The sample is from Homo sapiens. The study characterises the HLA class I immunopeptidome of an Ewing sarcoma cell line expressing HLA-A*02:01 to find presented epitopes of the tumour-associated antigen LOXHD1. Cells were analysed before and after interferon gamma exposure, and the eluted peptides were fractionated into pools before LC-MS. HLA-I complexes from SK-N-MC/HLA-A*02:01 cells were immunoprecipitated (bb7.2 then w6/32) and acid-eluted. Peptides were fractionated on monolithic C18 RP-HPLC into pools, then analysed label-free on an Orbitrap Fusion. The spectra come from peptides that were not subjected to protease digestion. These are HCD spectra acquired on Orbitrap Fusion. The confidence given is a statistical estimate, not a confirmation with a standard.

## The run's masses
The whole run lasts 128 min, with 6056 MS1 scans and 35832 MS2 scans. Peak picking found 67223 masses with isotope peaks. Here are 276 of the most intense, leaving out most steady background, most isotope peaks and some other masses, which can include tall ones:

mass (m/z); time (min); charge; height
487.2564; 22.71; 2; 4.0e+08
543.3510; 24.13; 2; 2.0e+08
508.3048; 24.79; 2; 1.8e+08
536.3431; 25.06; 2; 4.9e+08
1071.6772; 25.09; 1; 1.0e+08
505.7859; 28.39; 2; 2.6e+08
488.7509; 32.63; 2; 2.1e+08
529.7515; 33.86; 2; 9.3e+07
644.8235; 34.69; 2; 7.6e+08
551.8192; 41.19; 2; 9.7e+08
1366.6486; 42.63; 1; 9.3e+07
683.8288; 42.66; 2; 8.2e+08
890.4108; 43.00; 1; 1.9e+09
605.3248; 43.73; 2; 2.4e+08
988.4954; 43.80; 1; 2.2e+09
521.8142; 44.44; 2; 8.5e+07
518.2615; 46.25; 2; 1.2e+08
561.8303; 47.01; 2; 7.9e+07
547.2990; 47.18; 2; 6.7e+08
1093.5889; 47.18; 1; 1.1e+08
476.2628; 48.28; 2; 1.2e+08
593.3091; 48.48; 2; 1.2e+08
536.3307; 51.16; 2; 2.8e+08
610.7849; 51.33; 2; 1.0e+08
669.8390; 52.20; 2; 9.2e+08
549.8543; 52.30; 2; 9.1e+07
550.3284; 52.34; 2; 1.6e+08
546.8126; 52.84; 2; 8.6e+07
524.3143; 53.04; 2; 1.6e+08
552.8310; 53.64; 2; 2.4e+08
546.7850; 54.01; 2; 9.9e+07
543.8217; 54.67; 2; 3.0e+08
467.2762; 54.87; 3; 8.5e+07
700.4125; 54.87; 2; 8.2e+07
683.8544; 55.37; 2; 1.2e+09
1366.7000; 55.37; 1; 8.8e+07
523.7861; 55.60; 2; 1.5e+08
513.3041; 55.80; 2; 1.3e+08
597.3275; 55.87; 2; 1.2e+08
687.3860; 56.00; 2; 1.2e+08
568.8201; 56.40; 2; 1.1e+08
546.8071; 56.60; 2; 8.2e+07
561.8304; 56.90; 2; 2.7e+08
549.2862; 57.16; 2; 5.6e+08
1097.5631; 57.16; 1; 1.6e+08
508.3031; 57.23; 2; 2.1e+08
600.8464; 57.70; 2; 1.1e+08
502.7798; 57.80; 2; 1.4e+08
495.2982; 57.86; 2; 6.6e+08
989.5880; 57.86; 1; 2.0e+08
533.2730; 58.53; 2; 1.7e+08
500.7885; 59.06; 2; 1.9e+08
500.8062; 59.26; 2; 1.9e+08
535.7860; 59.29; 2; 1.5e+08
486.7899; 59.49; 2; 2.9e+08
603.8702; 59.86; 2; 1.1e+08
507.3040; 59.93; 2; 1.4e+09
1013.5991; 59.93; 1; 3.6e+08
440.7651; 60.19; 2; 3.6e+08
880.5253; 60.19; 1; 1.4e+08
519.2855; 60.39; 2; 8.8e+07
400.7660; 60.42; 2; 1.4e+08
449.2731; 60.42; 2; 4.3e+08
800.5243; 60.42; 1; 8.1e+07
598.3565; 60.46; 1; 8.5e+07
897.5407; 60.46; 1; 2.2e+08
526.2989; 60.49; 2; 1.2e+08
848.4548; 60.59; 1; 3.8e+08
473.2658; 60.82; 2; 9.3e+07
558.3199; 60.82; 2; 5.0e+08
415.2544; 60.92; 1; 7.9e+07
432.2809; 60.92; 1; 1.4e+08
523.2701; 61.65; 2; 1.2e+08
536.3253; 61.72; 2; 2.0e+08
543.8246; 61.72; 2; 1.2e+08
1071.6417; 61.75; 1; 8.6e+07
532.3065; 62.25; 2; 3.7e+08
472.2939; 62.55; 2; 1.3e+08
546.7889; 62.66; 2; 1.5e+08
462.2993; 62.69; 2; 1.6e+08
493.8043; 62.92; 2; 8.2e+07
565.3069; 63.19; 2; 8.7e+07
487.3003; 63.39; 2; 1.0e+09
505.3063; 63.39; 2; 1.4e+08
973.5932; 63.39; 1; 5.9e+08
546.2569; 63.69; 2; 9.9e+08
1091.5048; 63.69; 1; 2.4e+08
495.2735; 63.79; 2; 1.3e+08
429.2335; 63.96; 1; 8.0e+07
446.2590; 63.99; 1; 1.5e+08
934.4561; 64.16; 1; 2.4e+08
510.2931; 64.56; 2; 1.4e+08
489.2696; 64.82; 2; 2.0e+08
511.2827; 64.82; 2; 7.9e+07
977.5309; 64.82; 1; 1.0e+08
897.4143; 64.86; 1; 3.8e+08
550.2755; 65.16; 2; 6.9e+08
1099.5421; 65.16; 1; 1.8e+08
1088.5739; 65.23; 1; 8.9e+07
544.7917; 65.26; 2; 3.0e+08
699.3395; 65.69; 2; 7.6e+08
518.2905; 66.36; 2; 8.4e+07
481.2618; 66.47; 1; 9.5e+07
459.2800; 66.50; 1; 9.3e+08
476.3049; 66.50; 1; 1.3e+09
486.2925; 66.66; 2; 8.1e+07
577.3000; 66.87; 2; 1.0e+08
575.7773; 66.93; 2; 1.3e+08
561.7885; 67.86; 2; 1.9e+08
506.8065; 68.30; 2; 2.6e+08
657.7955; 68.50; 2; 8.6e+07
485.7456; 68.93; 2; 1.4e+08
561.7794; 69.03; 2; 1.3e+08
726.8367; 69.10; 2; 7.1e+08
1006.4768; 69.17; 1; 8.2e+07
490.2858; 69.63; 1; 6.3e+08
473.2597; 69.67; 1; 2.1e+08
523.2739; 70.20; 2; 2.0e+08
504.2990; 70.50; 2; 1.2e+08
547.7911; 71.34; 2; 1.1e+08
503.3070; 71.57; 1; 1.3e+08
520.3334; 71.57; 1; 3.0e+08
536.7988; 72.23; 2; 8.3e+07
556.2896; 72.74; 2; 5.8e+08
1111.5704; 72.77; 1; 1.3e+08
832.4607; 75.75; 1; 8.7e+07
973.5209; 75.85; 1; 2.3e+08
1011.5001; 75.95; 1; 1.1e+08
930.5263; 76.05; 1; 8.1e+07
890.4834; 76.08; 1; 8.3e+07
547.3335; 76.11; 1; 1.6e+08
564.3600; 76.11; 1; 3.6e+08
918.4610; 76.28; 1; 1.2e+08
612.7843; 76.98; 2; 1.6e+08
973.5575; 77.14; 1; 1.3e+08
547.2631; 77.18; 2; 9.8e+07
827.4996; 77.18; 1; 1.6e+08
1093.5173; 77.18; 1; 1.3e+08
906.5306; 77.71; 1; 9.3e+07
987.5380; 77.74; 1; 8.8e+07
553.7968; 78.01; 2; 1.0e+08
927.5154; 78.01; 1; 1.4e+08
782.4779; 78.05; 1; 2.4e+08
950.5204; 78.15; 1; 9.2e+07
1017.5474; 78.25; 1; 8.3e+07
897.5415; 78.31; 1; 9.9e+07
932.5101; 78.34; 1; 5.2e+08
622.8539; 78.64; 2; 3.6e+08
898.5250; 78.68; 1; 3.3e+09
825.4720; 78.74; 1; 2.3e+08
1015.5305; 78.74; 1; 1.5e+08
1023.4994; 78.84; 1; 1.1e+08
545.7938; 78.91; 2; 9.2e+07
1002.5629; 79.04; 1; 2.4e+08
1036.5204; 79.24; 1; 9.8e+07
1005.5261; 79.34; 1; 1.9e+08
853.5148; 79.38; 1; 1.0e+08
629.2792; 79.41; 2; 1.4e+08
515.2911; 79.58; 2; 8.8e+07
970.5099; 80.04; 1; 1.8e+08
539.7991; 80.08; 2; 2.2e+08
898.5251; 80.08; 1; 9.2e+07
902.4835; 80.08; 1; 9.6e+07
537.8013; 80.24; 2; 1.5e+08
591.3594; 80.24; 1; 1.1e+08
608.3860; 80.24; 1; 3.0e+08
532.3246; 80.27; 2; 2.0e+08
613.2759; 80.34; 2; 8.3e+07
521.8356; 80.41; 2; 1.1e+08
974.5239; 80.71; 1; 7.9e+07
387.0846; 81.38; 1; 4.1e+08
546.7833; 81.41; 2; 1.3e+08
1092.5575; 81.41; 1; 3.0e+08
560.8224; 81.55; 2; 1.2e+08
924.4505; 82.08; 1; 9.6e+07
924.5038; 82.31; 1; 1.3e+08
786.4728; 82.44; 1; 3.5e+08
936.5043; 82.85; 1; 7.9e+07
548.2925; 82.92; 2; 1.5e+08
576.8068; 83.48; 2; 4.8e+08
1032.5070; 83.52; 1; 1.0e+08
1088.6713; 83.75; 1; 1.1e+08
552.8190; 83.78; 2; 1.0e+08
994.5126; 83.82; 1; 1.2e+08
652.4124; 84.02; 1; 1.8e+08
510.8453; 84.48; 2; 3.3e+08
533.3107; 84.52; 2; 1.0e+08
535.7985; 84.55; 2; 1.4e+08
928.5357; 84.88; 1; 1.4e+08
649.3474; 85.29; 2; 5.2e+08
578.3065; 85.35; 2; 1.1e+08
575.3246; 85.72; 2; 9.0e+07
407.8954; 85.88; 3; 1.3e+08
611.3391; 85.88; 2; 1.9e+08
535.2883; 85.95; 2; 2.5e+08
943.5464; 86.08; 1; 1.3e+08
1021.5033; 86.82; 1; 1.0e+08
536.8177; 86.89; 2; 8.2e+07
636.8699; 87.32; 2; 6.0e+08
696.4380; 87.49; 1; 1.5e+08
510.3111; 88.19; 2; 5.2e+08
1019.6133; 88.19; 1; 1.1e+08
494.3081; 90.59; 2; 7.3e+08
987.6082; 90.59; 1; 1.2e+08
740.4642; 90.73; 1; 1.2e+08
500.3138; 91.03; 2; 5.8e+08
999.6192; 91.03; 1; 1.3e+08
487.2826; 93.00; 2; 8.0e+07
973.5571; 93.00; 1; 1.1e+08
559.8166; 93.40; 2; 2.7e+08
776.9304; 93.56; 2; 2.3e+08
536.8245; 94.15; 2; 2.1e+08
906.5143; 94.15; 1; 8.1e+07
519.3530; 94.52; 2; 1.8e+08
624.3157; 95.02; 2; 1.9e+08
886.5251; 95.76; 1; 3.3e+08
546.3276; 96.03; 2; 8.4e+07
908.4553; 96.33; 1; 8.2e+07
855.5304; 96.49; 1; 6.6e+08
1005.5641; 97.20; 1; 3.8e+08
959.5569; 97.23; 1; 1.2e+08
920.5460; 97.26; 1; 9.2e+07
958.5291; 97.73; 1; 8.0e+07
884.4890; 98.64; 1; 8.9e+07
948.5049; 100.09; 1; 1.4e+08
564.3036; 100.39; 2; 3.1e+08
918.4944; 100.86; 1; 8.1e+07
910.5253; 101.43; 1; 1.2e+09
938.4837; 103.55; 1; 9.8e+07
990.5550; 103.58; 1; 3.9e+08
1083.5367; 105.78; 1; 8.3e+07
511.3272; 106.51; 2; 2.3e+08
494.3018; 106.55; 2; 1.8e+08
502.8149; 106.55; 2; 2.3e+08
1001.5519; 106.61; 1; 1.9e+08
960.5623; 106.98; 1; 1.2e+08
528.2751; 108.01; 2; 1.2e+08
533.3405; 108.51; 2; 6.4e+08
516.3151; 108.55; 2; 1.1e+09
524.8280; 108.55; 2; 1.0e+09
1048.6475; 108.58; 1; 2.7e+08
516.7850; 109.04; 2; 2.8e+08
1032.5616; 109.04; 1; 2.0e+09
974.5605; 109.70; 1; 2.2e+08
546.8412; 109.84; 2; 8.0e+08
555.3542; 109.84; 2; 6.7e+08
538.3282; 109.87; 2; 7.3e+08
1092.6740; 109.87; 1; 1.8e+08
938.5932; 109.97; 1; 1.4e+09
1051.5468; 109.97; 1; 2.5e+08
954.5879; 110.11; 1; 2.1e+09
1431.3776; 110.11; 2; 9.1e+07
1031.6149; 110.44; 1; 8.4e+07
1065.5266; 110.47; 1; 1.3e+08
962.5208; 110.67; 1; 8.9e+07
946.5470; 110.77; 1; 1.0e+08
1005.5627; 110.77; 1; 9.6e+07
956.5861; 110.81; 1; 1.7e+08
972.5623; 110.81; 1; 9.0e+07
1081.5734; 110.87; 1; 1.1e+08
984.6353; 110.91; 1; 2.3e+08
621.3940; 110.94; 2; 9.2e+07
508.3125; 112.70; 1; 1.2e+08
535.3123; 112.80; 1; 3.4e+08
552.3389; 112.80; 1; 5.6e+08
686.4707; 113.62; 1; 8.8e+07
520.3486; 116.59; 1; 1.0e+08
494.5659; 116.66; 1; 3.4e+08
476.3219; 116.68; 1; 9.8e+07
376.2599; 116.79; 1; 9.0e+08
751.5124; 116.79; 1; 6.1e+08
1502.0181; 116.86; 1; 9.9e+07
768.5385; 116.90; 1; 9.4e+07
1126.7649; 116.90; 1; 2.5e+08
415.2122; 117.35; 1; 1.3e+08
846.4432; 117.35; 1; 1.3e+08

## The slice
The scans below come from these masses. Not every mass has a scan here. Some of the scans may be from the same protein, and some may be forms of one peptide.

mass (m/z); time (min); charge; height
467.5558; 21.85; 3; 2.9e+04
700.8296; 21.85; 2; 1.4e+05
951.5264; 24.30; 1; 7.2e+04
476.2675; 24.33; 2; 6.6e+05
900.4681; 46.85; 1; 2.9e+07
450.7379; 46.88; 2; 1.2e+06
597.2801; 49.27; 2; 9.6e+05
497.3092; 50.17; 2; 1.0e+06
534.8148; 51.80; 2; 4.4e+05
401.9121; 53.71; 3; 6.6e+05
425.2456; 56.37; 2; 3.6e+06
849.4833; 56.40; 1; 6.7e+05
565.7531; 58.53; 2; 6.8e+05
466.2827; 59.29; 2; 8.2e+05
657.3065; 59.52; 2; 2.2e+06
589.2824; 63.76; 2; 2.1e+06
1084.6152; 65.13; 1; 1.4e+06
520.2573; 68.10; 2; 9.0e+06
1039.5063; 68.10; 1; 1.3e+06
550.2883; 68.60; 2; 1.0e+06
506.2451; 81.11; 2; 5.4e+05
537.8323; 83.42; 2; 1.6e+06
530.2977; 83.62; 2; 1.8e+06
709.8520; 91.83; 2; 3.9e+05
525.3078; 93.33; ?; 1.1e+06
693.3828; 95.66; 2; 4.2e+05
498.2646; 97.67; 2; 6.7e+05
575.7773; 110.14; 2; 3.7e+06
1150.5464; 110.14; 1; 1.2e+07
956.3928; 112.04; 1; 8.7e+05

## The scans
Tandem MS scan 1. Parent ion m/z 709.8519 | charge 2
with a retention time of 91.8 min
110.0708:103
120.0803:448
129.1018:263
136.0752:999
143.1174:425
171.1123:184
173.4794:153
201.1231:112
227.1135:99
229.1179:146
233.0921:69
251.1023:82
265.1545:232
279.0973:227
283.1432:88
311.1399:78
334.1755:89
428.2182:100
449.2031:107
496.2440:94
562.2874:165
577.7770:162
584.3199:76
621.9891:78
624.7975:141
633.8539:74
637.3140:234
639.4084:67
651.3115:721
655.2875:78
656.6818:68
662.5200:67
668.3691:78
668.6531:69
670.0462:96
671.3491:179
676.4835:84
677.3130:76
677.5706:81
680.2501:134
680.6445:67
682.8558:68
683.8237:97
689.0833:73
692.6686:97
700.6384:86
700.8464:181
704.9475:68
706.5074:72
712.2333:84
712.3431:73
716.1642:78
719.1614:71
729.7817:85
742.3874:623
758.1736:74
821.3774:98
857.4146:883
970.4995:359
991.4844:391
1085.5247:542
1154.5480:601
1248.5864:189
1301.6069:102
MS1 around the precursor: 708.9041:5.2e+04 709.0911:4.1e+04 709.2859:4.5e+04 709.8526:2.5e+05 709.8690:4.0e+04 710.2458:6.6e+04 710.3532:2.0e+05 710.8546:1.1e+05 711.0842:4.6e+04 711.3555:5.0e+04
Peptide candidates:
#1 GLYDLDASRYFV 99%
Assignments: 120.0803 is F immonium, 136.0752 is Y immonium, 143.1174 is a2, 171.1123 is b2, 201.1231 is internal-DL-CO, 229.1179 is internal-DL, 251.1023 is internal-YD-CO, 265.1545 is y2, 279.0973 is internal-YD, 283.1432 is internal-YF-CO, 311.1399 is internal-YF, 334.1755 is b3, 428.2182 is y3, 449.2031 is b4, 496.2440 is b9²⁺, 562.2874 is b5, 577.7770 is b10²⁺, 584.3199 is y4, 624.7975 is y10²⁺, 651.3115 is b11²⁺, 671.3491 is y5, 677.3130 is b6, 700.8464 is precursor-H2O²⁺, 742.3874 is y6, 857.4146 is y7, 970.4995 is y8, 991.4844 is b9, 1085.5247 is y9, 1154.5480 is b10, 1248.5864 is y10, 1301.6069 is b11

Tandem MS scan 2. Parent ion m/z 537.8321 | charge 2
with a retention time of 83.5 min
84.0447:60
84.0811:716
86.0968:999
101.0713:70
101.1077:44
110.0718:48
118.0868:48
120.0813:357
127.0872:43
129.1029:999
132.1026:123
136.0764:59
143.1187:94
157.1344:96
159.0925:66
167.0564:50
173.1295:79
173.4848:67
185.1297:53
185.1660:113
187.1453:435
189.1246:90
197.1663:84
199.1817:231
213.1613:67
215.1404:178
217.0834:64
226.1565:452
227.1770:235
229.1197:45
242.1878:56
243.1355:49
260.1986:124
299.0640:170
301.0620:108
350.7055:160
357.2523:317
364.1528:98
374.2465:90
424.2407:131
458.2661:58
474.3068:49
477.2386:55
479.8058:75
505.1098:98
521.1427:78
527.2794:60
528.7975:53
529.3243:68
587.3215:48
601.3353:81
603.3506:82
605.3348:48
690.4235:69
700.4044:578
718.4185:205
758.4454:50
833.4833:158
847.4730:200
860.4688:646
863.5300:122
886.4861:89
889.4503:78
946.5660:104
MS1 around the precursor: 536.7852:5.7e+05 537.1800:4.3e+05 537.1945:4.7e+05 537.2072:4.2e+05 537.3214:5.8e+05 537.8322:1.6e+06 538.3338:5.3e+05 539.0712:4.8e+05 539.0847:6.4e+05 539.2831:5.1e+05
Peptide candidates:
#1 KLTDFLPKL 99%
Assignments: 84.0811 is K-NH3 immonium, 86.0968 is L/I immonium, 101.1077 is a1, 120.0813 is F immonium, 132.1026 is y1, 242.1878 is b2, 260.1986 is y2, 350.7055 is b6-H2O²⁺, 357.2523 is y3, 364.1528 is internal-TDF, 458.2661 is b4, 477.2386 is internal-LTDF, 529.3243 is precursor-NH3²⁺, 587.3215 is b5-H2O, 605.3348 is b5, 690.4235 is a6, 700.4044 is b6-H2O, 718.4185 is b6, 833.4833 is y7, 946.5660 is y8

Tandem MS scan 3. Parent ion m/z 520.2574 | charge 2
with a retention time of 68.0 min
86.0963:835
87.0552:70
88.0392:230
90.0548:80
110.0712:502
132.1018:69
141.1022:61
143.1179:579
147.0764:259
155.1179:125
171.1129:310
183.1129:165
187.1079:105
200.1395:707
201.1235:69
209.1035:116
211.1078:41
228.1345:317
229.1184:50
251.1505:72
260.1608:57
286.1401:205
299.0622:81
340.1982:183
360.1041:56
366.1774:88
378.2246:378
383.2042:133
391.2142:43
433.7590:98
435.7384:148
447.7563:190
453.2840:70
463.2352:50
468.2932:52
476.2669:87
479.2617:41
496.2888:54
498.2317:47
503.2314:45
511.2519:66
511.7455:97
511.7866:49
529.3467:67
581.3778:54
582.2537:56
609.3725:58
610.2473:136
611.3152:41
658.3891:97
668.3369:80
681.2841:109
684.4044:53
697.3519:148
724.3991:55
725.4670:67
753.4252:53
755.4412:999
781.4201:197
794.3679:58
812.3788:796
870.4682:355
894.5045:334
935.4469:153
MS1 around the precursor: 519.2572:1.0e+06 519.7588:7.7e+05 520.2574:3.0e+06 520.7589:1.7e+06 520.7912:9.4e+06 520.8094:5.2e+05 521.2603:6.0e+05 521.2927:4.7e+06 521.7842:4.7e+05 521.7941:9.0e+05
Peptide candidates:
#1 NLDDELHAI 99%
Assignments: 86.0963 is L/I immonium, 87.0552 is a1, 88.0392 is D immonium, 110.0712 is H immonium, 132.1018 is y1, 200.1395 is a2, 211.1078 is b2-NH3, 228.1345 is b2, 340.1982 is y3, 360.1041 is internal-DDE, 453.2840 is y4, 463.2352 is y8²⁺, 511.2519 is precursor-H2O²⁺, 511.7455 is precursor-NH3²⁺, 697.3519 is y6, 794.3679 is y7-H2O, 812.3788 is y7

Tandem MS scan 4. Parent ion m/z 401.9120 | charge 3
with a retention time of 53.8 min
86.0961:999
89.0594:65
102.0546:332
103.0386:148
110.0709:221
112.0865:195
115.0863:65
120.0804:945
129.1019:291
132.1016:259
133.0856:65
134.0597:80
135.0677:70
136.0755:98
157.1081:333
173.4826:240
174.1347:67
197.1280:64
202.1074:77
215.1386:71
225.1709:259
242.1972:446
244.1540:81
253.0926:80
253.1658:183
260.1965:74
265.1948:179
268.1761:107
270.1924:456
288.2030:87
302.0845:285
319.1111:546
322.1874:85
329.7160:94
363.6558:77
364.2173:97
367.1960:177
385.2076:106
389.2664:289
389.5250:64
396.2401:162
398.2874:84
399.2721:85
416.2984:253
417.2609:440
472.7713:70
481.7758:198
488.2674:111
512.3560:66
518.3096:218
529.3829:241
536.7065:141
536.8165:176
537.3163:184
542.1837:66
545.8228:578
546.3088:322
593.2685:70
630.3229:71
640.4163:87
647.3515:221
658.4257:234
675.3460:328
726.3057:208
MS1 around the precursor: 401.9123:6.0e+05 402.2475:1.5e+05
Peptide candidates:
#1 RIFEEIRKI 99%
Assignments: 86.0961 is L/I immonium, 102.0546 is E immonium, 112.0865 is R-NH3 immonium, 120.0804 is F immonium, 132.1016 is y1, 242.1972 is a2, 253.1658 is b2-NH3, 260.1965 is y2, 265.1948 is y4²⁺, 270.1924 is b2, 329.7160 is y5²⁺, 389.2664 is a3, 396.2401 is precursor-NH3³⁺, 398.2874 is y3-H2O, 399.2721 is y3-NH3, 416.2984 is y3, 417.2609 is b3, 472.7713 is b7²⁺, 512.3560 is y4-NH3, 518.3096 is a4, 529.3829 is y4, 536.8165 is b8²⁺, 537.3163 is b8²⁺ iso1, 546.3088 is b4, 640.4163 is y5-H2O, 647.3515 is a5, 658.4257 is y5, 675.3460 is b5

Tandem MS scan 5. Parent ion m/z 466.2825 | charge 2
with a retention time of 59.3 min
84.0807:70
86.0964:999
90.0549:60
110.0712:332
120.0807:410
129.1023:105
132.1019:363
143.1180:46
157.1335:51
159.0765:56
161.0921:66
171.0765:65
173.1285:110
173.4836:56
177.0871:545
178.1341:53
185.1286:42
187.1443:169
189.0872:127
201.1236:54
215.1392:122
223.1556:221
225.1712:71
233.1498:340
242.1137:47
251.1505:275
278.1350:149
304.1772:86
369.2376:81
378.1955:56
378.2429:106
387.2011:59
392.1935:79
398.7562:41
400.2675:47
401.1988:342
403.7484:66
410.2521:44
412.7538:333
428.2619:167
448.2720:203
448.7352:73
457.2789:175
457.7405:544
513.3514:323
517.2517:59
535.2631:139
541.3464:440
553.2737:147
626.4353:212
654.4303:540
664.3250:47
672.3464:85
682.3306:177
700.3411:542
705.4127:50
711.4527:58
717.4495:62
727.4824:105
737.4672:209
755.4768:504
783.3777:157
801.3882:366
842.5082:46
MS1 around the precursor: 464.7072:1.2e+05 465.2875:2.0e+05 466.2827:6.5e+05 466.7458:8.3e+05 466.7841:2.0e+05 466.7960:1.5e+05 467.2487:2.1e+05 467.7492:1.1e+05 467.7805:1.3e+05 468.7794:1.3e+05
Peptide candidates:
#1 RLASILTSA 99%
Assignments: 86.0964 is L/I immonium, 90.0549 is y1, 159.0765 is y2-H2O, 177.0871 is y2, 278.1350 is y3, 369.2376 is b7-H2O²⁺, 378.2429 is b7²⁺, 400.2675 is a4, 410.2521 is b4-H2O, 412.7538 is b8-H2O²⁺, 428.2619 is b4, 457.2789 is precursor-H2O²⁺, 513.3514 is a5, 541.3464 is b5, 626.4353 is a6, 654.4303 is b6, 727.4824 is a7, 737.4672 is b7-H2O, 755.4768 is b7, 842.5082 is b8

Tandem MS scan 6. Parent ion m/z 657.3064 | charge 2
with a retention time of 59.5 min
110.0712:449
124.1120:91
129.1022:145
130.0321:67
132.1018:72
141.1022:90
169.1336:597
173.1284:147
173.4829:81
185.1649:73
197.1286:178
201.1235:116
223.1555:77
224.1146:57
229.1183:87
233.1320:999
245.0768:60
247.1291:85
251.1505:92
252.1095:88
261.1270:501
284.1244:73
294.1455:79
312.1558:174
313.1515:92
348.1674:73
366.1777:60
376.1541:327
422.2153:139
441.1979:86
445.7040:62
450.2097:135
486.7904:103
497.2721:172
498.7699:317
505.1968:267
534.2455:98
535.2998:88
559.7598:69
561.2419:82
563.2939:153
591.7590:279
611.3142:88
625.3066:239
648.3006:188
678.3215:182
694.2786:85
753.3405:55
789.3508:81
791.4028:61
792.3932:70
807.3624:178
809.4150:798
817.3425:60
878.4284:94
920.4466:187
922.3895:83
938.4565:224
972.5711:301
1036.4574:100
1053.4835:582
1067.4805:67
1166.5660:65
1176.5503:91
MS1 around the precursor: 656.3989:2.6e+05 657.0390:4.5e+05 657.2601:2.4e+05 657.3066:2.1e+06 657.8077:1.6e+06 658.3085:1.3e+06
Peptide candidates:
#1 M(ox)LDEPTNHLDL 99%
Assignments: 110.0712 is H immonium, 132.1018 is y1, 197.1286 is b2-CH4SO, 223.1555 is internal-HL-CO, 224.1146 is internal-NH-CO, 229.1183 is y2-H2O, 233.1320 is a2, 245.0768 is internal-DE, 247.1291 is y2, 251.1505 is internal-HL, 252.1095 is internal-NH, 261.1270 is b2, 312.1558 is b3-CH4SO, 313.1515 is internal-PTN, 366.1777 is internal-HLD, 376.1541 is b3, 441.1979 is b4-CH4SO, 450.2097 is internal-PTNH, 497.2721 is y4, 505.1968 is b4, 534.2455 is b9²⁺, 563.2939 is internal-PTNHL, 591.7590 is b10²⁺, 611.3142 is y5, 625.3066 is precursor-CH4SO²⁺, 648.3006 is precursor-H2O²⁺, 678.3215 is internal-PTNHLD, 753.3405 is b7-CH4SO, 789.3508 is a7, 791.4028 is y7-H2O, 792.3932 is y7-NH3, 809.4150 is y7, 817.3425 is b7, 920.4466 is y8-H2O, 938.4565 is y8, 1036.4574 is y9-NH3, 1053.4835 is y9, 1067.4805 is b9, 1166.5660 is y10

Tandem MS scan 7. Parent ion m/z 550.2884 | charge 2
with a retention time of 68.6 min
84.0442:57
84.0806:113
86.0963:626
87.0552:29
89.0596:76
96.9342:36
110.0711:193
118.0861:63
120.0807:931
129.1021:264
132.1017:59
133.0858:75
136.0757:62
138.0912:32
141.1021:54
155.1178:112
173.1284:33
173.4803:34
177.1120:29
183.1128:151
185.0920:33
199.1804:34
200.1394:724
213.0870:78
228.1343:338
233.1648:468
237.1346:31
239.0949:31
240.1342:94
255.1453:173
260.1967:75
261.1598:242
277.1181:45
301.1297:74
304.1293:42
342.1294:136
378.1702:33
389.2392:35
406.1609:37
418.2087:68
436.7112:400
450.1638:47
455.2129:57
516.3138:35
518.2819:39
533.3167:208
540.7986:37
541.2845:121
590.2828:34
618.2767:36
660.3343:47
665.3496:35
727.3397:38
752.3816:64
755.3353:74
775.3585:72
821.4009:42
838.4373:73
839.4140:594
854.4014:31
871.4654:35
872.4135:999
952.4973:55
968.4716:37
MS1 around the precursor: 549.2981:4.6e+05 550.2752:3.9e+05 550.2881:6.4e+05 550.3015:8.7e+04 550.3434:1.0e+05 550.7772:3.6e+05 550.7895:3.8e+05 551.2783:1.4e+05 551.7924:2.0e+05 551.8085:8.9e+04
Peptide candidates:
#1 FLSSFEEKI 99%
Assignments: 84.0442 is E-H2O immonium, 84.0806 is K-NH3 immonium, 86.0963 is L/I immonium, 120.0807 is F immonium, 132.1017 is y1, 233.1648 is a2, 260.1967 is y2, 261.1598 is b2, 389.2392 is y3, 406.1609 is internal-FEE, 518.2819 is y4, 541.2845 is precursor-H2O²⁺, 665.3496 is y5, 752.3816 is y6, 821.4009 is y7-H2O, 839.4140 is y7, 952.4973 is y8, 968.4716 is b8
Probable co-eluting peptide: NLPDEIYHV (2+), giving 118.0861 is y1, 228.1343 is b2, 255.1453 is y2, 418.2087 is y3, 660.3343 is y5, 775.3585 is y6, 872.4135 is y7

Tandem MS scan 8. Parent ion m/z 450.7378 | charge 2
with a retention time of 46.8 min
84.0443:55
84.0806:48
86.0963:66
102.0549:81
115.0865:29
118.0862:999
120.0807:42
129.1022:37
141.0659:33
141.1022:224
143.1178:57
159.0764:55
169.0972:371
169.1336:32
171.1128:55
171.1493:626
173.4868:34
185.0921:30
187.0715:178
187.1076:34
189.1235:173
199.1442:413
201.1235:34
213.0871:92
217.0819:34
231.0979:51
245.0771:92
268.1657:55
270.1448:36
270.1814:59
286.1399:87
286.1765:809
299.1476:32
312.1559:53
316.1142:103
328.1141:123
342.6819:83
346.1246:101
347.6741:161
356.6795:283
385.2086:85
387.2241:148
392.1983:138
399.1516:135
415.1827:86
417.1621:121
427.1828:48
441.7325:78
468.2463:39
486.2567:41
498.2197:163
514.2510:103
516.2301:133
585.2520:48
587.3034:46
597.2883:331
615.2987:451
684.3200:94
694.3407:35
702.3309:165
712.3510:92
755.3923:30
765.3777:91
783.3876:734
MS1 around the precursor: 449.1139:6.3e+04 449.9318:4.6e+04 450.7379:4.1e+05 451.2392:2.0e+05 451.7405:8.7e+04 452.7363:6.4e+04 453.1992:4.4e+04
Peptide candidates:
#1 VVADETPAV 99%
Assignments: 84.0443 is E-H2O immonium, 102.0549 is E immonium, 118.0862 is y1, 141.1022 is internal-PA-CO, 159.0764 is internal-AD-CO, 169.0972 is internal-PA, 171.1128 is y2-H2O, 171.1493 is a2, 187.0715 is internal-AD, 189.1235 is y2, 199.1442 is b2, 213.0871 is internal-ET-H2O, 217.0819 is internal-DE-CO, 231.0979 is internal-ET, 245.0771 is internal-DE, 268.1657 is y3-H2O, 270.1448 is internal-TPA, 270.1814 is b3, 286.1399 is internal-VAD, 286.1765 is y3, 316.1142 is internal-ADE, 328.1141 is internal-DET-H2O, 346.1246 is internal-DET, 385.2086 is b4, 387.2241 is y4, 415.1827 is internal-VADE, 417.1621 is internal-ADET, 441.7325 is precursor-H2O²⁺, 486.2567 is a5, 514.2510 is b5, 587.3034 is a6, 597.2883 is b6-H2O, 615.2987 is b6, 684.3200 is y7-H2O, 694.3407 is b7-H2O, 702.3309 is y7, 712.3510 is b7, 755.3923 is a8, 765.3777 is b8-H2O, 783.3876 is b8

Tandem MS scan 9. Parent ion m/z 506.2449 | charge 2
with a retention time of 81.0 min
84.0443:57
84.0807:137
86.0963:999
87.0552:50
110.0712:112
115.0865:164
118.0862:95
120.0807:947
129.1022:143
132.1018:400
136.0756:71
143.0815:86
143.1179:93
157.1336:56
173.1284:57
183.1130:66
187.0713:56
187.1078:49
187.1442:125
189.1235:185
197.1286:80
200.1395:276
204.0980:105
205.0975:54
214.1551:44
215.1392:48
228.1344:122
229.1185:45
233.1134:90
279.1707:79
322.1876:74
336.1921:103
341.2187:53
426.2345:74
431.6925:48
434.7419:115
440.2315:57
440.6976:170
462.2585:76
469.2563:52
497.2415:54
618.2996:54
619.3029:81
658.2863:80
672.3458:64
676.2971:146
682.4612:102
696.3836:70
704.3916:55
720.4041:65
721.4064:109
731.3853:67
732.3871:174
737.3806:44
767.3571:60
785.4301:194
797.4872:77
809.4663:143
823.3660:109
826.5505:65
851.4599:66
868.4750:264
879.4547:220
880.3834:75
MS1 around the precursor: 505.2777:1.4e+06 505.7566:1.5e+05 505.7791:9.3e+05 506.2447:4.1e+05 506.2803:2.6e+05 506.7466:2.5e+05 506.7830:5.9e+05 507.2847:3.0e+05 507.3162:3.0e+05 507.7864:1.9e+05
Peptide candidates:
#1 KAMTEDGFL 35%
#2 QLADTM(ox)FGL 30%
More than one sequence is compatible with the scan.
Assignments, taking the likeliest candidate: 84.0443 is E-H2O immonium, 84.0807 is K-NH3 immonium, 86.0963 is L/I immonium, 120.0807 is F immonium, 132.1018 is y1, 183.1130 is b2-NH3, 200.1395 is b2, 205.0975 is internal-GF, 279.1707 is y2, 336.1921 is y3, 431.6925 is b8-H2O²⁺, 440.6976 is b8²⁺, 497.2415 is precursor-H2O²⁺, 658.2863 is b6-H2O, 676.2971 is b6, 880.3834 is b8
Probable co-eluting peptide: NLLAHFINA (2+), giving 204.0980 is y2, 228.1344 is b2, 341.2187 is b3, 672.3458 is y6, 696.3836 is b6, 785.4301 is y7, 809.4663 is b7

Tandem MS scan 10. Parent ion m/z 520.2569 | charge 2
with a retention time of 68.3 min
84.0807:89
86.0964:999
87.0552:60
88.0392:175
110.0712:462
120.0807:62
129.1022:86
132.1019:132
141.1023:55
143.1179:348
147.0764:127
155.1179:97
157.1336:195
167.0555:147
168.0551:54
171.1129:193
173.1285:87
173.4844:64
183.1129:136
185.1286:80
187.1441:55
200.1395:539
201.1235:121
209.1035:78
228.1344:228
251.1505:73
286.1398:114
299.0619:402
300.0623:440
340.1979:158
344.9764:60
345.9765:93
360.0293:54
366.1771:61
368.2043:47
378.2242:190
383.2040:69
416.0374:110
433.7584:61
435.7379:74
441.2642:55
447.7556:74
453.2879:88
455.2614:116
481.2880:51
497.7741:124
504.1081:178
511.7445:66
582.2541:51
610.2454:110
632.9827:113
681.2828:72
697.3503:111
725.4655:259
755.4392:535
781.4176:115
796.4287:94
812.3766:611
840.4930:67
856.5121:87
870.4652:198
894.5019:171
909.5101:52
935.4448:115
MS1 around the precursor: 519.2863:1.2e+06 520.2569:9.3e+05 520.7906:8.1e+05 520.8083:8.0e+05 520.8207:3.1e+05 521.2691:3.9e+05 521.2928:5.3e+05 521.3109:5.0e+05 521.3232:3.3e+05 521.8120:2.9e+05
The same precursor as scan 3 and at about the same time. Recurring here: scan 3's b2, y1, y3, y6 and y7.
Peptide candidates:
#1 NLDDELHAI 99%
Assignments: 86.0964 is L/I immonium, 87.0552 is a1, 88.0392 is D immonium, 110.0712 is H immonium, 132.1019 is y1, 185.1286 is y2-H2O, 200.1395 is a2, 228.1344 is b2, 340.1979 is y3, 511.7445 is precursor-NH3²⁺, 697.3503 is y6, 812.3766 is y7

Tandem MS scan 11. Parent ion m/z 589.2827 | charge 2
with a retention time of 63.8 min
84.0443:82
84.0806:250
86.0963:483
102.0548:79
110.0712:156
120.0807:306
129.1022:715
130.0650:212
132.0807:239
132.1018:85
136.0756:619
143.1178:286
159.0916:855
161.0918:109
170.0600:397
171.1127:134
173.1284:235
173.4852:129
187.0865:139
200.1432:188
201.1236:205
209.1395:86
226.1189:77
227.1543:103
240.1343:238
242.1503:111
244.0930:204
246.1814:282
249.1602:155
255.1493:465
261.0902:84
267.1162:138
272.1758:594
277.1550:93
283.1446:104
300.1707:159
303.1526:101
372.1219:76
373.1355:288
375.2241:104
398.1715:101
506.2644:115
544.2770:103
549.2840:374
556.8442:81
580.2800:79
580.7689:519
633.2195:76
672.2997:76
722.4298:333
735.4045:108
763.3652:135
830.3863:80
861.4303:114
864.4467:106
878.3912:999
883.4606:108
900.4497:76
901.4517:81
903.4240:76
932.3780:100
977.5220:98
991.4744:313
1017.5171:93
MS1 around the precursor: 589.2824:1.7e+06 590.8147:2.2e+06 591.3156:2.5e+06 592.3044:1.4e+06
Peptide candidates:
#1 WLDQEMEKV 99%
Assignments: 84.0443 is E-H2O immonium, 84.0806 is K-NH3 immonium, 86.0963 is L/I immonium, 102.0548 is E immonium, 159.0916 is W immonium, 246.1814 is y2, 272.1758 is a2, 300.1707 is b2, 373.1355 is internal-DQE, 375.2241 is y3, 506.2644 is y4, 580.2800 is precursor-H2O²⁺, 580.7689 is precursor-NH3²⁺, 672.2997 is b5, 763.3652 is y6, 878.3912 is y7, 932.3780 is b7, 991.4744 is y8

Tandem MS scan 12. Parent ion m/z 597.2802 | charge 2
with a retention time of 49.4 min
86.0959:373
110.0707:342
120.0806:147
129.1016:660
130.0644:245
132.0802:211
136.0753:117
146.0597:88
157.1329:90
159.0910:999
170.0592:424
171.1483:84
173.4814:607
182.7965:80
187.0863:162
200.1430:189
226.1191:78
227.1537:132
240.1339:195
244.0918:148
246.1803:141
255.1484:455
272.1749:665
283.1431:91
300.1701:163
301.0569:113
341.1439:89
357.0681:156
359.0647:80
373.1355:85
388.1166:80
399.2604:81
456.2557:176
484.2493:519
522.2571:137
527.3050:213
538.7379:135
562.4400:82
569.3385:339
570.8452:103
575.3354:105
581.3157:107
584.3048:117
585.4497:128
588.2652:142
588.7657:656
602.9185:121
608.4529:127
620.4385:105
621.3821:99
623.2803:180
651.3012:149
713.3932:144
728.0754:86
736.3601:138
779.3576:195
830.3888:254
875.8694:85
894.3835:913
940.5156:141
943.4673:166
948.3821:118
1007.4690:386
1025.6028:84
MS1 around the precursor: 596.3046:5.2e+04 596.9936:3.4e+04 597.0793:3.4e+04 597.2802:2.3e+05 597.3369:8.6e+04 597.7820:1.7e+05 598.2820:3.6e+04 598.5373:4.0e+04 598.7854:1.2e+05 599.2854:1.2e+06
Against scan 11, the neutral mass is about 16.00 Da heavier. The peaks in common include scan 11's b2 and y2. Moved by the same mass: that scan's b7 to 948.3821, y4 to 522.2571, y6 to 779.3576, y7 to 894.3835, y8 to 1007.4690.
Peptide candidates:
#1 WLDQEM(ox)EKV 99%
Assignments: 86.0959 is L/I immonium, 159.0910 is W immonium, 246.1803 is y2, 272.1749 is a2, 300.1701 is b2, 373.1355 is internal-DQE, 522.2571 is y4, 538.7379 is b8²⁺, 588.7657 is precursor-NH3²⁺, 651.3012 is y5, 779.3576 is y6, 830.3888 is y7-CH4SO, 894.3835 is y7, 943.4673 is y8-CH4SO, 948.3821 is b7, 1007.4690 is y8

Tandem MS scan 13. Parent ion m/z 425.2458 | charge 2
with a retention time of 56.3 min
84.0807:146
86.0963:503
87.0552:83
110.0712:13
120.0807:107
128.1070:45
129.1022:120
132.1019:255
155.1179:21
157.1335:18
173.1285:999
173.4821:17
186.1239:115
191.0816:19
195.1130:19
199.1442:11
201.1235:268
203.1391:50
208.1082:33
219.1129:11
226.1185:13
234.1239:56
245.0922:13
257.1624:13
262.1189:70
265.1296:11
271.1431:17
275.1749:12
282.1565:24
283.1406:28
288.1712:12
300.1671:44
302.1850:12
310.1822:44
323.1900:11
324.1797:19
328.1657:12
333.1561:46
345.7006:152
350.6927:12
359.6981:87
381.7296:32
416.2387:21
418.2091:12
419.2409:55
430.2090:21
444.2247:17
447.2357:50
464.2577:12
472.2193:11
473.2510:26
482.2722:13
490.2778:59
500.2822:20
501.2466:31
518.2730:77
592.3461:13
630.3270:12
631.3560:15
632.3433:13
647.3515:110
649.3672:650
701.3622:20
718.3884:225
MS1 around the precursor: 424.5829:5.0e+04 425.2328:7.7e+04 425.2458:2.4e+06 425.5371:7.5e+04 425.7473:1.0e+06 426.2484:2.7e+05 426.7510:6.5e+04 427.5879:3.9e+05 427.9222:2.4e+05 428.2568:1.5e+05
Peptide candidates:
#1 SLGKNFAL 99%
Assignments: 84.0807 is K-NH3 immonium, 86.0963 is L/I immonium, 87.0552 is N immonium, 120.0807 is F immonium, 132.1019 is y1, 173.1285 is a2, 186.1239 is internal-GK, 201.1235 is b2, 203.1391 is y2, 219.1129 is internal-FA, 234.1239 is internal-NF-CO, 262.1189 is internal-NF, 300.1671 is internal-GKN, 324.1797 is b6²⁺, 333.1561 is internal-NFA, 350.6927 is b7-H2O²⁺, 359.6981 is b7²⁺, 381.7296 is y7²⁺, 416.2387 is precursor-H2O²⁺, 447.2357 is internal-GKNF, 482.2722 is b5-H2O, 500.2822 is b5, 592.3461 is y5, 630.3270 is b6-NH3, 632.3433 is y6-NH3, 647.3515 is b6, 649.3672 is y6, 701.3622 is b7-NH3, 718.3884 is b7

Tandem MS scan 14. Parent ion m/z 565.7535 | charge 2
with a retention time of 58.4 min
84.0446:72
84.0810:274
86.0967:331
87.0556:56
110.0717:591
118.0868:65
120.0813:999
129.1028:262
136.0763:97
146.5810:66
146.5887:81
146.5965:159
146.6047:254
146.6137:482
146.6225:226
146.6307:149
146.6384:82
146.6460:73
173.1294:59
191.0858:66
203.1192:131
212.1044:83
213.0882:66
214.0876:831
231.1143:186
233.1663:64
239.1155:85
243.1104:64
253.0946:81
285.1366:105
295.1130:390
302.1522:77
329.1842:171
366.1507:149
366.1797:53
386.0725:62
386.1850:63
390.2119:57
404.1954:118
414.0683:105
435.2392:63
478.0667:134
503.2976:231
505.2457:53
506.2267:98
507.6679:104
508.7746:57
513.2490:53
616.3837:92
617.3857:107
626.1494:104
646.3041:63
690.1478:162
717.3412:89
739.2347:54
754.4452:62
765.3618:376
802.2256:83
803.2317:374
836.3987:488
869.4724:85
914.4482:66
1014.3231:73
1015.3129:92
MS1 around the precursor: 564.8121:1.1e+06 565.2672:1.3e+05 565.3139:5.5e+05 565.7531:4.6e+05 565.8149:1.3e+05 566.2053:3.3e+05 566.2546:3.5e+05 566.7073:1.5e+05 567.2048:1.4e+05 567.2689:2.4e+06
Peptide candidates:
#1 FM(ox)APYTHFT 99%
Assignments: 110.0717 is H immonium, 120.0813 is F immonium, 136.0763 is Y immonium, 231.1143 is b2-CH4SO, 295.1130 is b2, 302.1522 is b3-CH4SO, 366.1507 is b3, 386.1850 is y3-H2O, 404.1954 is y3, 505.2457 is y4, 506.2267 is b8²⁺, 646.3041 is internal-PYTHF, 765.3618 is y6, 836.3987 is y7

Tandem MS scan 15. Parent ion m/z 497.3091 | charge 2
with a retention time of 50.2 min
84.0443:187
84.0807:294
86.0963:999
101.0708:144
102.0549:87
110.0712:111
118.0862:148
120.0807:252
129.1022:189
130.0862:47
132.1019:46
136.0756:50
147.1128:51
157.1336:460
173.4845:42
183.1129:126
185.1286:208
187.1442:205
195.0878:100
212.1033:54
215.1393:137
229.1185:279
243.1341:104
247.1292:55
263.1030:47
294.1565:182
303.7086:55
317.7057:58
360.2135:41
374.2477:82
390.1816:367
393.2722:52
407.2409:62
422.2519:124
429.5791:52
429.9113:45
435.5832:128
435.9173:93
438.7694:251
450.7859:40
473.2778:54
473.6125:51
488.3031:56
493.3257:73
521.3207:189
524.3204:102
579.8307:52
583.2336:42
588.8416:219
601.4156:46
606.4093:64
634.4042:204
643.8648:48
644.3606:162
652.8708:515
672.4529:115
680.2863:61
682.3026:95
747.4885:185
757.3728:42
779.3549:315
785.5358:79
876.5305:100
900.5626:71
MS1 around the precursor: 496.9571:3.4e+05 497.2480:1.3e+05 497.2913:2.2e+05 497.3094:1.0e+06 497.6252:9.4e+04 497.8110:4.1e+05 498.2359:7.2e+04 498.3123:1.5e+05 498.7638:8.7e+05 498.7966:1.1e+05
Peptide candidates:
#1 KVGHVILEV 99%
Assignments: 84.0443 is E-H2O immonium, 84.0807 is K-NH3 immonium, 86.0963 is L/I immonium, 102.0549 is E immonium, 110.0712 is H immonium, 118.0862 is y1, 229.1185 is y2-H2O, 247.1292 is y2, 294.1565 is internal-VGH, 317.7057 is b6²⁺, 360.2135 is y3, 374.2477 is b7²⁺, 407.2409 is internal-GHVI, 422.2519 is b4, 438.7694 is b8²⁺, 488.3031 is precursor-H2O²⁺, 493.3257 is a5, 521.3207 is b5, 606.4093 is a6, 634.4042 is b6, 747.4885 is b7, 876.5305 is b8

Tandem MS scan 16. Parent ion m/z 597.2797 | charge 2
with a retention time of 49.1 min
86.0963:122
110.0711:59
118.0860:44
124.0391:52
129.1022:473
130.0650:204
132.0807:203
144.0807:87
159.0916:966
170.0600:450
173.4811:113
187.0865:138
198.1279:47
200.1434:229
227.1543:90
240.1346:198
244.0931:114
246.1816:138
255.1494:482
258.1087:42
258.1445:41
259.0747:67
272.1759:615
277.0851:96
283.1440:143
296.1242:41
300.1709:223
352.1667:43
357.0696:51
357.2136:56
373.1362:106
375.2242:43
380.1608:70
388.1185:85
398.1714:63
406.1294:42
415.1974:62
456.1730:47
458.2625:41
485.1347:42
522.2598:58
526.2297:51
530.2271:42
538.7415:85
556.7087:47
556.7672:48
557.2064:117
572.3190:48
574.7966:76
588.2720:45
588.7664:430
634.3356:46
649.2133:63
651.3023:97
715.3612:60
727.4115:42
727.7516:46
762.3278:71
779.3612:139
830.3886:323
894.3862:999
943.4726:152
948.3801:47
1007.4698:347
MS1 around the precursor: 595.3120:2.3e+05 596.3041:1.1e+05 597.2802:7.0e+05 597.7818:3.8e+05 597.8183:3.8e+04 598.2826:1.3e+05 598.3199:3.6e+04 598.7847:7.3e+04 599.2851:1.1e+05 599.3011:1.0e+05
Same precursor as scan 12 and at about the same time. Recurring here: scan 12's b7, b8²⁺, y2, y4, y5, y6, y7 and y8.
Peptide candidates:
#1 WLDQEM(ox)EKV 99%
Assignments: 86.0963 is L/I immonium, 118.0860 is y1, 159.0916 is W immonium, 240.1346 is internal-EK-H2O, 244.0931 is internal-DQ, 246.1816 is y2, 258.1087 is internal-QE, 258.1445 is internal-EK, 259.0747 is internal-EM(ox)-H2O, 272.1759 is a2, 277.0851 is internal-EM(ox), 300.1709 is b2, 357.2136 is y3-H2O, 373.1362 is internal-DQE, 375.2242 is y3, 388.1185 is internal-EM(ox)E-H2O, 406.1294 is internal-EM(ox)E, 415.1974 is b3, 458.2625 is y4-CH4SO, 522.2598 is y4, 526.2297 is b4-NH3, 530.2271 is b8-NH3²⁺, 538.7415 is b8²⁺, 588.2720 is precursor-H2O²⁺, 588.7664 is precursor-NH3²⁺, 651.3023 is y5, 715.3612 is y6-CH4SO, 762.3278 is y6-NH3, 779.3612 is y6, 830.3886 is y7-CH4SO, 894.3862 is y7, 943.4726 is y8-CH4SO, 948.3801 is b7, 1007.4698 is y8

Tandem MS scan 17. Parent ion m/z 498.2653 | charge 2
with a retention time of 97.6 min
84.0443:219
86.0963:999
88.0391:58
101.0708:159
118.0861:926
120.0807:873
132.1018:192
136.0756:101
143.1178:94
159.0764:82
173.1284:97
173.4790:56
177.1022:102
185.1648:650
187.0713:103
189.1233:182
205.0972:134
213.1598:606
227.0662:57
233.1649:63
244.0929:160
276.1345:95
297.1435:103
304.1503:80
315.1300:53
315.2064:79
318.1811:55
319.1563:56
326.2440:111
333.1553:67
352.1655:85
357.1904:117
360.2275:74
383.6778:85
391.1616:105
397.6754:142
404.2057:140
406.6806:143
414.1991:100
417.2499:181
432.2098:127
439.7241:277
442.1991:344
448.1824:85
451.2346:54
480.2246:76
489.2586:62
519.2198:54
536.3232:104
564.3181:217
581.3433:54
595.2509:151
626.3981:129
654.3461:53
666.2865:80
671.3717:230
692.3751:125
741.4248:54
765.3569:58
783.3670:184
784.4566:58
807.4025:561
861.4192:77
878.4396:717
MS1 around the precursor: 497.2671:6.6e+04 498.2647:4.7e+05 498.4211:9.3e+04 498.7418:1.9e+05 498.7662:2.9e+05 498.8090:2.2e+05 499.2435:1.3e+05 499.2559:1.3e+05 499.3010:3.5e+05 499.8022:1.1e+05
Peptide candidates:
#1 VLFGFQDAV 99%
Assignments: 84.0443 is Q-NH3 immonium, 86.0963 is L/I immonium, 88.0391 is D immonium, 101.0708 is Q immonium, 118.0861 is y1, 120.0807 is F immonium, 159.0764 is internal-DA-CO, 177.1022 is internal-FG-CO, 185.1648 is a2, 187.0713 is internal-DA, 189.1233 is y2, 205.0972 is internal-FG, 213.1598 is b2, 244.0929 is internal-QD, 276.1345 is internal-FQ, 304.1503 is y3, 315.1300 is internal-QDA, 318.1811 is internal-LFG, 333.1553 is internal-GFQ, 352.1655 is internal-FGF, 360.2275 is b3, 391.1616 is internal-FQD, 414.1991 is y4-H2O, 417.2499 is b4, 432.2098 is y4, 448.1824 is internal-GFQD, 480.2246 is internal-FGFQ, 489.2586 is precursor-H2O²⁺, 536.3232 is a5, 564.3181 is b5, 692.3751 is b6, 765.3569 is y7-H2O, 783.3670 is y7, 807.4025 is b7, 861.4192 is b8-NH3, 878.4396 is b8

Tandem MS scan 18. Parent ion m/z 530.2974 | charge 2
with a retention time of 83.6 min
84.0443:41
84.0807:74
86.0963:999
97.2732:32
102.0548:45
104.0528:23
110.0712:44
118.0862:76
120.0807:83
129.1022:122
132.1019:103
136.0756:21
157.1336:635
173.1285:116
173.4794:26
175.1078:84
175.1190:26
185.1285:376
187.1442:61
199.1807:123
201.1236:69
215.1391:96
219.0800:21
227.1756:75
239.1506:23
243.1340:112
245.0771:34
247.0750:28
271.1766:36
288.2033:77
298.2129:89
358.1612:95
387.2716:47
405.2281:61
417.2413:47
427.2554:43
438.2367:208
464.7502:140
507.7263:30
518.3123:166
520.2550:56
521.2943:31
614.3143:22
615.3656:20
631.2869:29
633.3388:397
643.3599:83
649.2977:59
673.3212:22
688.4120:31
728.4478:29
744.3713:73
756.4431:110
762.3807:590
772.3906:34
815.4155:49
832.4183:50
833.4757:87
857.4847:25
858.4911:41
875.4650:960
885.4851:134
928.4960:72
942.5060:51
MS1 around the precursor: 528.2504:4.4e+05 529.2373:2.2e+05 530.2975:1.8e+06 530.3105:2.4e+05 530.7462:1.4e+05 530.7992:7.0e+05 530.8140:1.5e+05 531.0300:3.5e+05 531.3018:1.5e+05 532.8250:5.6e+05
Peptide candidates:
#1 AILEDMVRL 99%
Assignments: 84.0443 is E-H2O immonium, 86.0963 is L/I immonium, 102.0548 is E immonium, 104.0528 is M immonium, 132.1019 is y1, 157.1336 is a2, 185.1285 is b2, 199.1807 is internal-IL-CO, 215.1391 is internal-LE-CO, 219.0800 is internal-DM-CO, 227.1756 is internal-IL, 243.1340 is internal-LE, 245.0771 is internal-ED, 247.0750 is internal-DM, 271.1766 is y2-NH3, 288.2033 is y2, 298.2129 is b3, 358.1612 is internal-LED, 387.2716 is y3, 427.2554 is b4, 438.2367 is y7²⁺, 464.7502 is b8²⁺, 518.3123 is y4, 521.2943 is precursor-H2O²⁺, 633.3388 is y5, 673.3212 is b6, 744.3713 is y6-H2O, 762.3807 is y6, 772.3906 is b7, 875.4650 is y7, 928.4960 is b8

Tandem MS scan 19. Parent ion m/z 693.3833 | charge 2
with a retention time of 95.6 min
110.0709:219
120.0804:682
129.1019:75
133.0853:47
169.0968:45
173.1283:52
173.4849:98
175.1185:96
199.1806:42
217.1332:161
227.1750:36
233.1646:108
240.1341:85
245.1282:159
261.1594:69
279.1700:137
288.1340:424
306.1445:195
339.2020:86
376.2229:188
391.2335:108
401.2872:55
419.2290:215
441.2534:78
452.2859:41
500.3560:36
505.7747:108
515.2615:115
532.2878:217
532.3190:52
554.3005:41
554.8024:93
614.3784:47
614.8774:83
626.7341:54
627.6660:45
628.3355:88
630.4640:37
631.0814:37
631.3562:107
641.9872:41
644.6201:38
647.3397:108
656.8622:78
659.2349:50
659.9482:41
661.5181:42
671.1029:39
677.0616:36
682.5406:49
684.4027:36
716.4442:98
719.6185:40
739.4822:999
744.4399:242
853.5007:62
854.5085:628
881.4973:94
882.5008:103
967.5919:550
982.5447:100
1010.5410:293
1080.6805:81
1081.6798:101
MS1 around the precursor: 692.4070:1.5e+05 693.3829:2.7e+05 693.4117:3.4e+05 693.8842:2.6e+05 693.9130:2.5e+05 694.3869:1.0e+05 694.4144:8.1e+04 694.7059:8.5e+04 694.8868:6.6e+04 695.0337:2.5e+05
Peptide candidates:
#1 RLFDVLHEPFL 95%
Assignments: 110.0709 is H immonium, 120.0804 is F immonium, 261.1594 is y2-H2O, 279.1700 is y2, 376.2229 is y3, 441.2534 is b7²⁺, 505.7747 is b8²⁺, 515.2615 is b4-NH3, 532.2878 is b4, 554.3005 is b9²⁺, 631.3562 is b5, 716.4442 is a6, 744.4399 is b6, 853.5007 is a7, 881.4973 is b7, 882.5008 is b7 iso1, 982.5447 is a8, 1010.5410 is b8

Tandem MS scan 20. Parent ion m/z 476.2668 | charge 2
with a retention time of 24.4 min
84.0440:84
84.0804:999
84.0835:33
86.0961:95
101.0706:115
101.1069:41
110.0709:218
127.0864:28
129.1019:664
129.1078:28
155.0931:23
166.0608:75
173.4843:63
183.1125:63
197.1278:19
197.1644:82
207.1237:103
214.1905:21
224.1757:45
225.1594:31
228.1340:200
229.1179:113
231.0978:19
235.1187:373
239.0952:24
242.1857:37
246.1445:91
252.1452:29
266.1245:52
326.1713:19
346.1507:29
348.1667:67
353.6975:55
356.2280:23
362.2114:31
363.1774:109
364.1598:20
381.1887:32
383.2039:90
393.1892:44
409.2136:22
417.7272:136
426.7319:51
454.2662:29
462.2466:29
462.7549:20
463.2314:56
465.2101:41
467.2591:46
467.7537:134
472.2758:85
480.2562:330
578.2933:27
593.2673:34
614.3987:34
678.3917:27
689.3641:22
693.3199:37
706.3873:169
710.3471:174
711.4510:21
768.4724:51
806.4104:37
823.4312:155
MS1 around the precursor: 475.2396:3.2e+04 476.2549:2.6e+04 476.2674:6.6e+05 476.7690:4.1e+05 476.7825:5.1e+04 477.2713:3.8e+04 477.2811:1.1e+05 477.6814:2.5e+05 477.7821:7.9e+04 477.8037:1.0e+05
Peptide candidates:
#1 KLTEPHQV 99%
Assignments: 84.0440 is E-H2O immonium, 84.0804 is K-NH3 immonium, 86.0961 is L/I immonium, 101.0706 is Q immonium, 101.1069 is a1, 110.0709 is H immonium, 214.1905 is a2, 224.1757 is b2-H2O, 225.1594 is b2-NH3, 228.1340 is y2-H2O, 229.1179 is y2-NH3, 242.1857 is b2, 246.1445 is y2, 346.1507 is internal-EPH-H2O, 353.6975 is b6²⁺, 363.1774 is internal-PHQ, 364.1598 is internal-EPH, 383.2039 is y3, 409.2136 is b7-NH3²⁺, 417.7272 is b7²⁺, 454.2662 is b4-H2O, 462.2466 is y4-H2O, 463.2314 is y4-NH3, 465.2101 is internal-TEPH, 467.2591 is precursor-H2O²⁺, 467.7537 is precursor-NH3²⁺, 472.2758 is b4, 480.2562 is y4, 678.3917 is a6, 689.3641 is b6-NH3, 693.3199 is y6-NH3, 706.3873 is b6, 710.3471 is y6, 806.4104 is y7-NH3, 823.4312 is y7

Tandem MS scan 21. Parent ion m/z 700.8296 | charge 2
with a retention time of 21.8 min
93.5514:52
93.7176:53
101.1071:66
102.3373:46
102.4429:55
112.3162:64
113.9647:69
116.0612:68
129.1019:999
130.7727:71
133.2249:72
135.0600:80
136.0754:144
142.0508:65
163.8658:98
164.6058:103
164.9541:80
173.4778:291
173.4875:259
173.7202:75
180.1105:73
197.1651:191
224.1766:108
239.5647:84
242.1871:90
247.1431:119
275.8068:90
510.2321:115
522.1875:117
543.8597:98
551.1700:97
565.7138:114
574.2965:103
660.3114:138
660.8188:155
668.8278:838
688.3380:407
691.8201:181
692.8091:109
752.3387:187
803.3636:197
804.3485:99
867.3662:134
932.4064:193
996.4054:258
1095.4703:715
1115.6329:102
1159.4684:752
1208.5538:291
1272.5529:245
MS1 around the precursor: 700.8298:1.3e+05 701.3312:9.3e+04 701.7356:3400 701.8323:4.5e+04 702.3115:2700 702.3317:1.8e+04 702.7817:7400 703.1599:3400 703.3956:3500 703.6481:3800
Peptide candidates:
#1 KLYEDNQTSRM(ox) 99%
Assignments: 101.1071 is a1, 136.0754 is Y immonium, 224.1766 is b2-H2O, 242.1871 is b2, 510.2321 is y4, 574.2965 is y5-CH4SO, 668.8278 is precursor-CH4SO²⁺, 688.3380 is y6-CH4SO, 691.8201 is precursor-H2O²⁺, 752.3387 is y6, 803.3636 is y7-CH4SO, 867.3662 is y7, 932.4064 is y8-CH4SO, 996.4054 is y8, 1095.4703 is y9-CH4SO, 1159.4684 is y9, 1208.5538 is y10-CH4SO, 1272.5529 is y10

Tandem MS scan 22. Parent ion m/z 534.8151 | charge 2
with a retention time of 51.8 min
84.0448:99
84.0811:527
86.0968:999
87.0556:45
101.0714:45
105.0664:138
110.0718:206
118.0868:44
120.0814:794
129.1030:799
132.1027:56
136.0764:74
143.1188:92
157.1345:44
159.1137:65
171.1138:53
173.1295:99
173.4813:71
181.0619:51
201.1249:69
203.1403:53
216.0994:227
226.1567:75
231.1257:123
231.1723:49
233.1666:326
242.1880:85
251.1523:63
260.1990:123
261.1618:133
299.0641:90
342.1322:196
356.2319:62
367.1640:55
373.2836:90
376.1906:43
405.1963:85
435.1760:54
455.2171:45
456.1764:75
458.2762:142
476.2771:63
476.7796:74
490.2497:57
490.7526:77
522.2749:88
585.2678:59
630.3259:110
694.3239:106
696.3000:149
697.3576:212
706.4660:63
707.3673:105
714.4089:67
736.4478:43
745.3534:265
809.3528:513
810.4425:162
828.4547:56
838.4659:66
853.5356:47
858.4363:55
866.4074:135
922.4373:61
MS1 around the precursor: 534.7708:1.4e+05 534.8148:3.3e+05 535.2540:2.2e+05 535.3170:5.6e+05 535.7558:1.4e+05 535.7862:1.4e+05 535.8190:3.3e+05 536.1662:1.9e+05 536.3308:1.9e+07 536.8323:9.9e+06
Peptide candidates:
#1 SQFPKHLIV 85%
Assignments: 84.0448 is Q-NH3 immonium, 84.0811 is K-NH3 immonium, 86.0968 is L/I immonium, 101.0714 is Q immonium, 110.0718 is H immonium, 118.0868 is y1, 120.0814 is F immonium, 216.0994 is b2, 231.1723 is y2, 476.2771 is b8²⁺, 476.7796 is b8²⁺ iso1, 706.4660 is y6, 707.3673 is b6-H2O, 838.4659 is b7, 853.5356 is y7

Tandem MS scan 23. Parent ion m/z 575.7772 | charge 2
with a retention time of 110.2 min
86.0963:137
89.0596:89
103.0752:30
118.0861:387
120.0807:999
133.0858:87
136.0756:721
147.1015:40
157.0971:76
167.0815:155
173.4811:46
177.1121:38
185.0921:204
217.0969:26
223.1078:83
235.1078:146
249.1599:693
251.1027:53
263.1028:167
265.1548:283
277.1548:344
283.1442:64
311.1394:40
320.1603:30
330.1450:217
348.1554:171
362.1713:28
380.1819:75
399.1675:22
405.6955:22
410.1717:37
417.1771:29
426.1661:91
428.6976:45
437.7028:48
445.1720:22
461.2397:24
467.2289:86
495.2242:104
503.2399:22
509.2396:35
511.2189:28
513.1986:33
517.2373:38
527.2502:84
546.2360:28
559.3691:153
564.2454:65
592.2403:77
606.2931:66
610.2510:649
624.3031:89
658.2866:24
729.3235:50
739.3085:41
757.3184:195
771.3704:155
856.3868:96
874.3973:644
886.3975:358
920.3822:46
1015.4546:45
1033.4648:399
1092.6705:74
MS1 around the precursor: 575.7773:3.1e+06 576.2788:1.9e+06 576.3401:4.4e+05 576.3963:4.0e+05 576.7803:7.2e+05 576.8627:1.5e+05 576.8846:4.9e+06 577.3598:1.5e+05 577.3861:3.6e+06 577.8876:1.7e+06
Peptide candidates:
#1 YIPSYFDFV 99%
Assignments: 86.0963 is L/I immonium, 118.0861 is y1, 120.0807 is F immonium, 136.0756 is Y immonium, 157.0971 is internal-PS-CO, 167.0815 is internal-PS-H2O, 185.0921 is internal-PS, 223.1078 is internal-SY-CO, 235.1078 is internal-FD-CO, 249.1599 is a2, 251.1027 is internal-SY, 263.1028 is internal-FD, 265.1548 is y2, 277.1548 is b2, 283.1442 is internal-YF-CO, 311.1394 is internal-YF, 330.1450 is internal-PSY-H2O, 348.1554 is internal-PSY, 362.1713 is y3-H2O, 380.1819 is y3, 410.1717 is internal-FDF, 426.1661 is internal-YFD, 461.2397 is b4, 495.2242 is internal-PSYF, 509.2396 is y4-H2O, 513.1986 is internal-SYFD, 527.2502 is y4, 606.2931 is b5-H2O, 610.2510 is internal-PSYFD, 624.3031 is b5, 757.3184 is internal-PSYFDF, 771.3704 is b6, 856.3868 is y7-H2O, 874.3973 is y7, 886.3975 is b7, 1015.4546 is b8-H2O, 1033.4648 is b8

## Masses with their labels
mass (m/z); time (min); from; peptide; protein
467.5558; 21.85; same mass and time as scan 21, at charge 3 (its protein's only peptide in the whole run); KLYEDNQTSRM(ox); GNAZ (rests on one peptide)
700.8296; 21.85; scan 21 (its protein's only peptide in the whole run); KLYEDNQTSRM(ox); GNAZ (rests on one peptide)
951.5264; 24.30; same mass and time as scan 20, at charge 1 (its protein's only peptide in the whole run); KLTEPHQV; ORC1 (rests on one peptide)
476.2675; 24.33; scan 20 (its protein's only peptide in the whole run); KLTEPHQV; ORC1 (rests on one peptide)
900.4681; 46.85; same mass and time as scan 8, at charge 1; VVADETPAV; ABCF1
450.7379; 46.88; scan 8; VVADETPAV; ABCF1
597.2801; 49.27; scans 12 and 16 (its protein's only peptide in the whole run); WLDQEM(ox)EKV; KIF7 (rests on one peptide)
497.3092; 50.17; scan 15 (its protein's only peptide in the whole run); KVGHVILEV; WHRN (rests on one peptide)
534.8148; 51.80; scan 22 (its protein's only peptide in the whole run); SQFPKHLIV; CWF19L2 (rests on one peptide)
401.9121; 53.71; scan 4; RIFEEIRKI; NRDC
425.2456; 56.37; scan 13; SLGKNFAL; ERCC1
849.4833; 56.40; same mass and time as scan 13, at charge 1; SLGKNFAL; ERCC1
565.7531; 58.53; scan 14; FM(ox)APYTHFT; HTT
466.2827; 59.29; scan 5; RLASILTSA; COASY
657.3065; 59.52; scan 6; M(ox)LDEPTNHLDL; ABCF1
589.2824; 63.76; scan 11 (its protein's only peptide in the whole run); WLDQEMEKV; KIF7 (rests on one peptide)
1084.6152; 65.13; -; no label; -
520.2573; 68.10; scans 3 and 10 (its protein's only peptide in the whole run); NLDDELHAI; TMEM135 (rests on one peptide)
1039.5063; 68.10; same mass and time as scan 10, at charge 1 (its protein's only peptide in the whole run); NLDDELHAI; TMEM135 (rests on one peptide)
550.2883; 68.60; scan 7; FLSSFEEKI; NRDC
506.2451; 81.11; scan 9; KAMTEDGFL (only a guess); -
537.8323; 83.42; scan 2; KLTDFLPKL; USP25
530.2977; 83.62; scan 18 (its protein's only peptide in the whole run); AILEDMVRL; ACSL1 (or a close relative) (rests on one peptide)
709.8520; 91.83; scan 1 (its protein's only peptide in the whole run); GLYDLDASRYFV; FZD6 (rests on one peptide)
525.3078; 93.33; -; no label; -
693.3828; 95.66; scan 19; RLFDVLHEPFL; ERCC1
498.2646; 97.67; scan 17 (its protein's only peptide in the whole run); VLFGFQDAV; MAP3K15 (or a close relative) (rests on one peptide)
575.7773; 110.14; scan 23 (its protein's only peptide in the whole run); YIPSYFDFV; UTP25 (rests on one peptide)
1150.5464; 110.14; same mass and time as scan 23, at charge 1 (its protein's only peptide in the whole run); YIPSYFDFV; UTP25 (rests on one peptide)
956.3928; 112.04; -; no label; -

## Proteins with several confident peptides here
- Scans 4 and 7: 2 peptides of Nardilysin (NRDC, O43847). These scans cover residues 540-548 and 998-1006 of its 1151 residues.
- Scans 6 and 8: 2 peptides of ATP-binding cassette sub-family F member 1 (ABCF1, Q8NE71). These scans cover residues 369-377 and 474-484 of its 845 residues.
- Scans 13 and 19: 2 peptides of DNA excision repair protein ERCC-1 (ERCC1, P07992). These scans cover residues 159-166 and 284-294 of its 297 residues.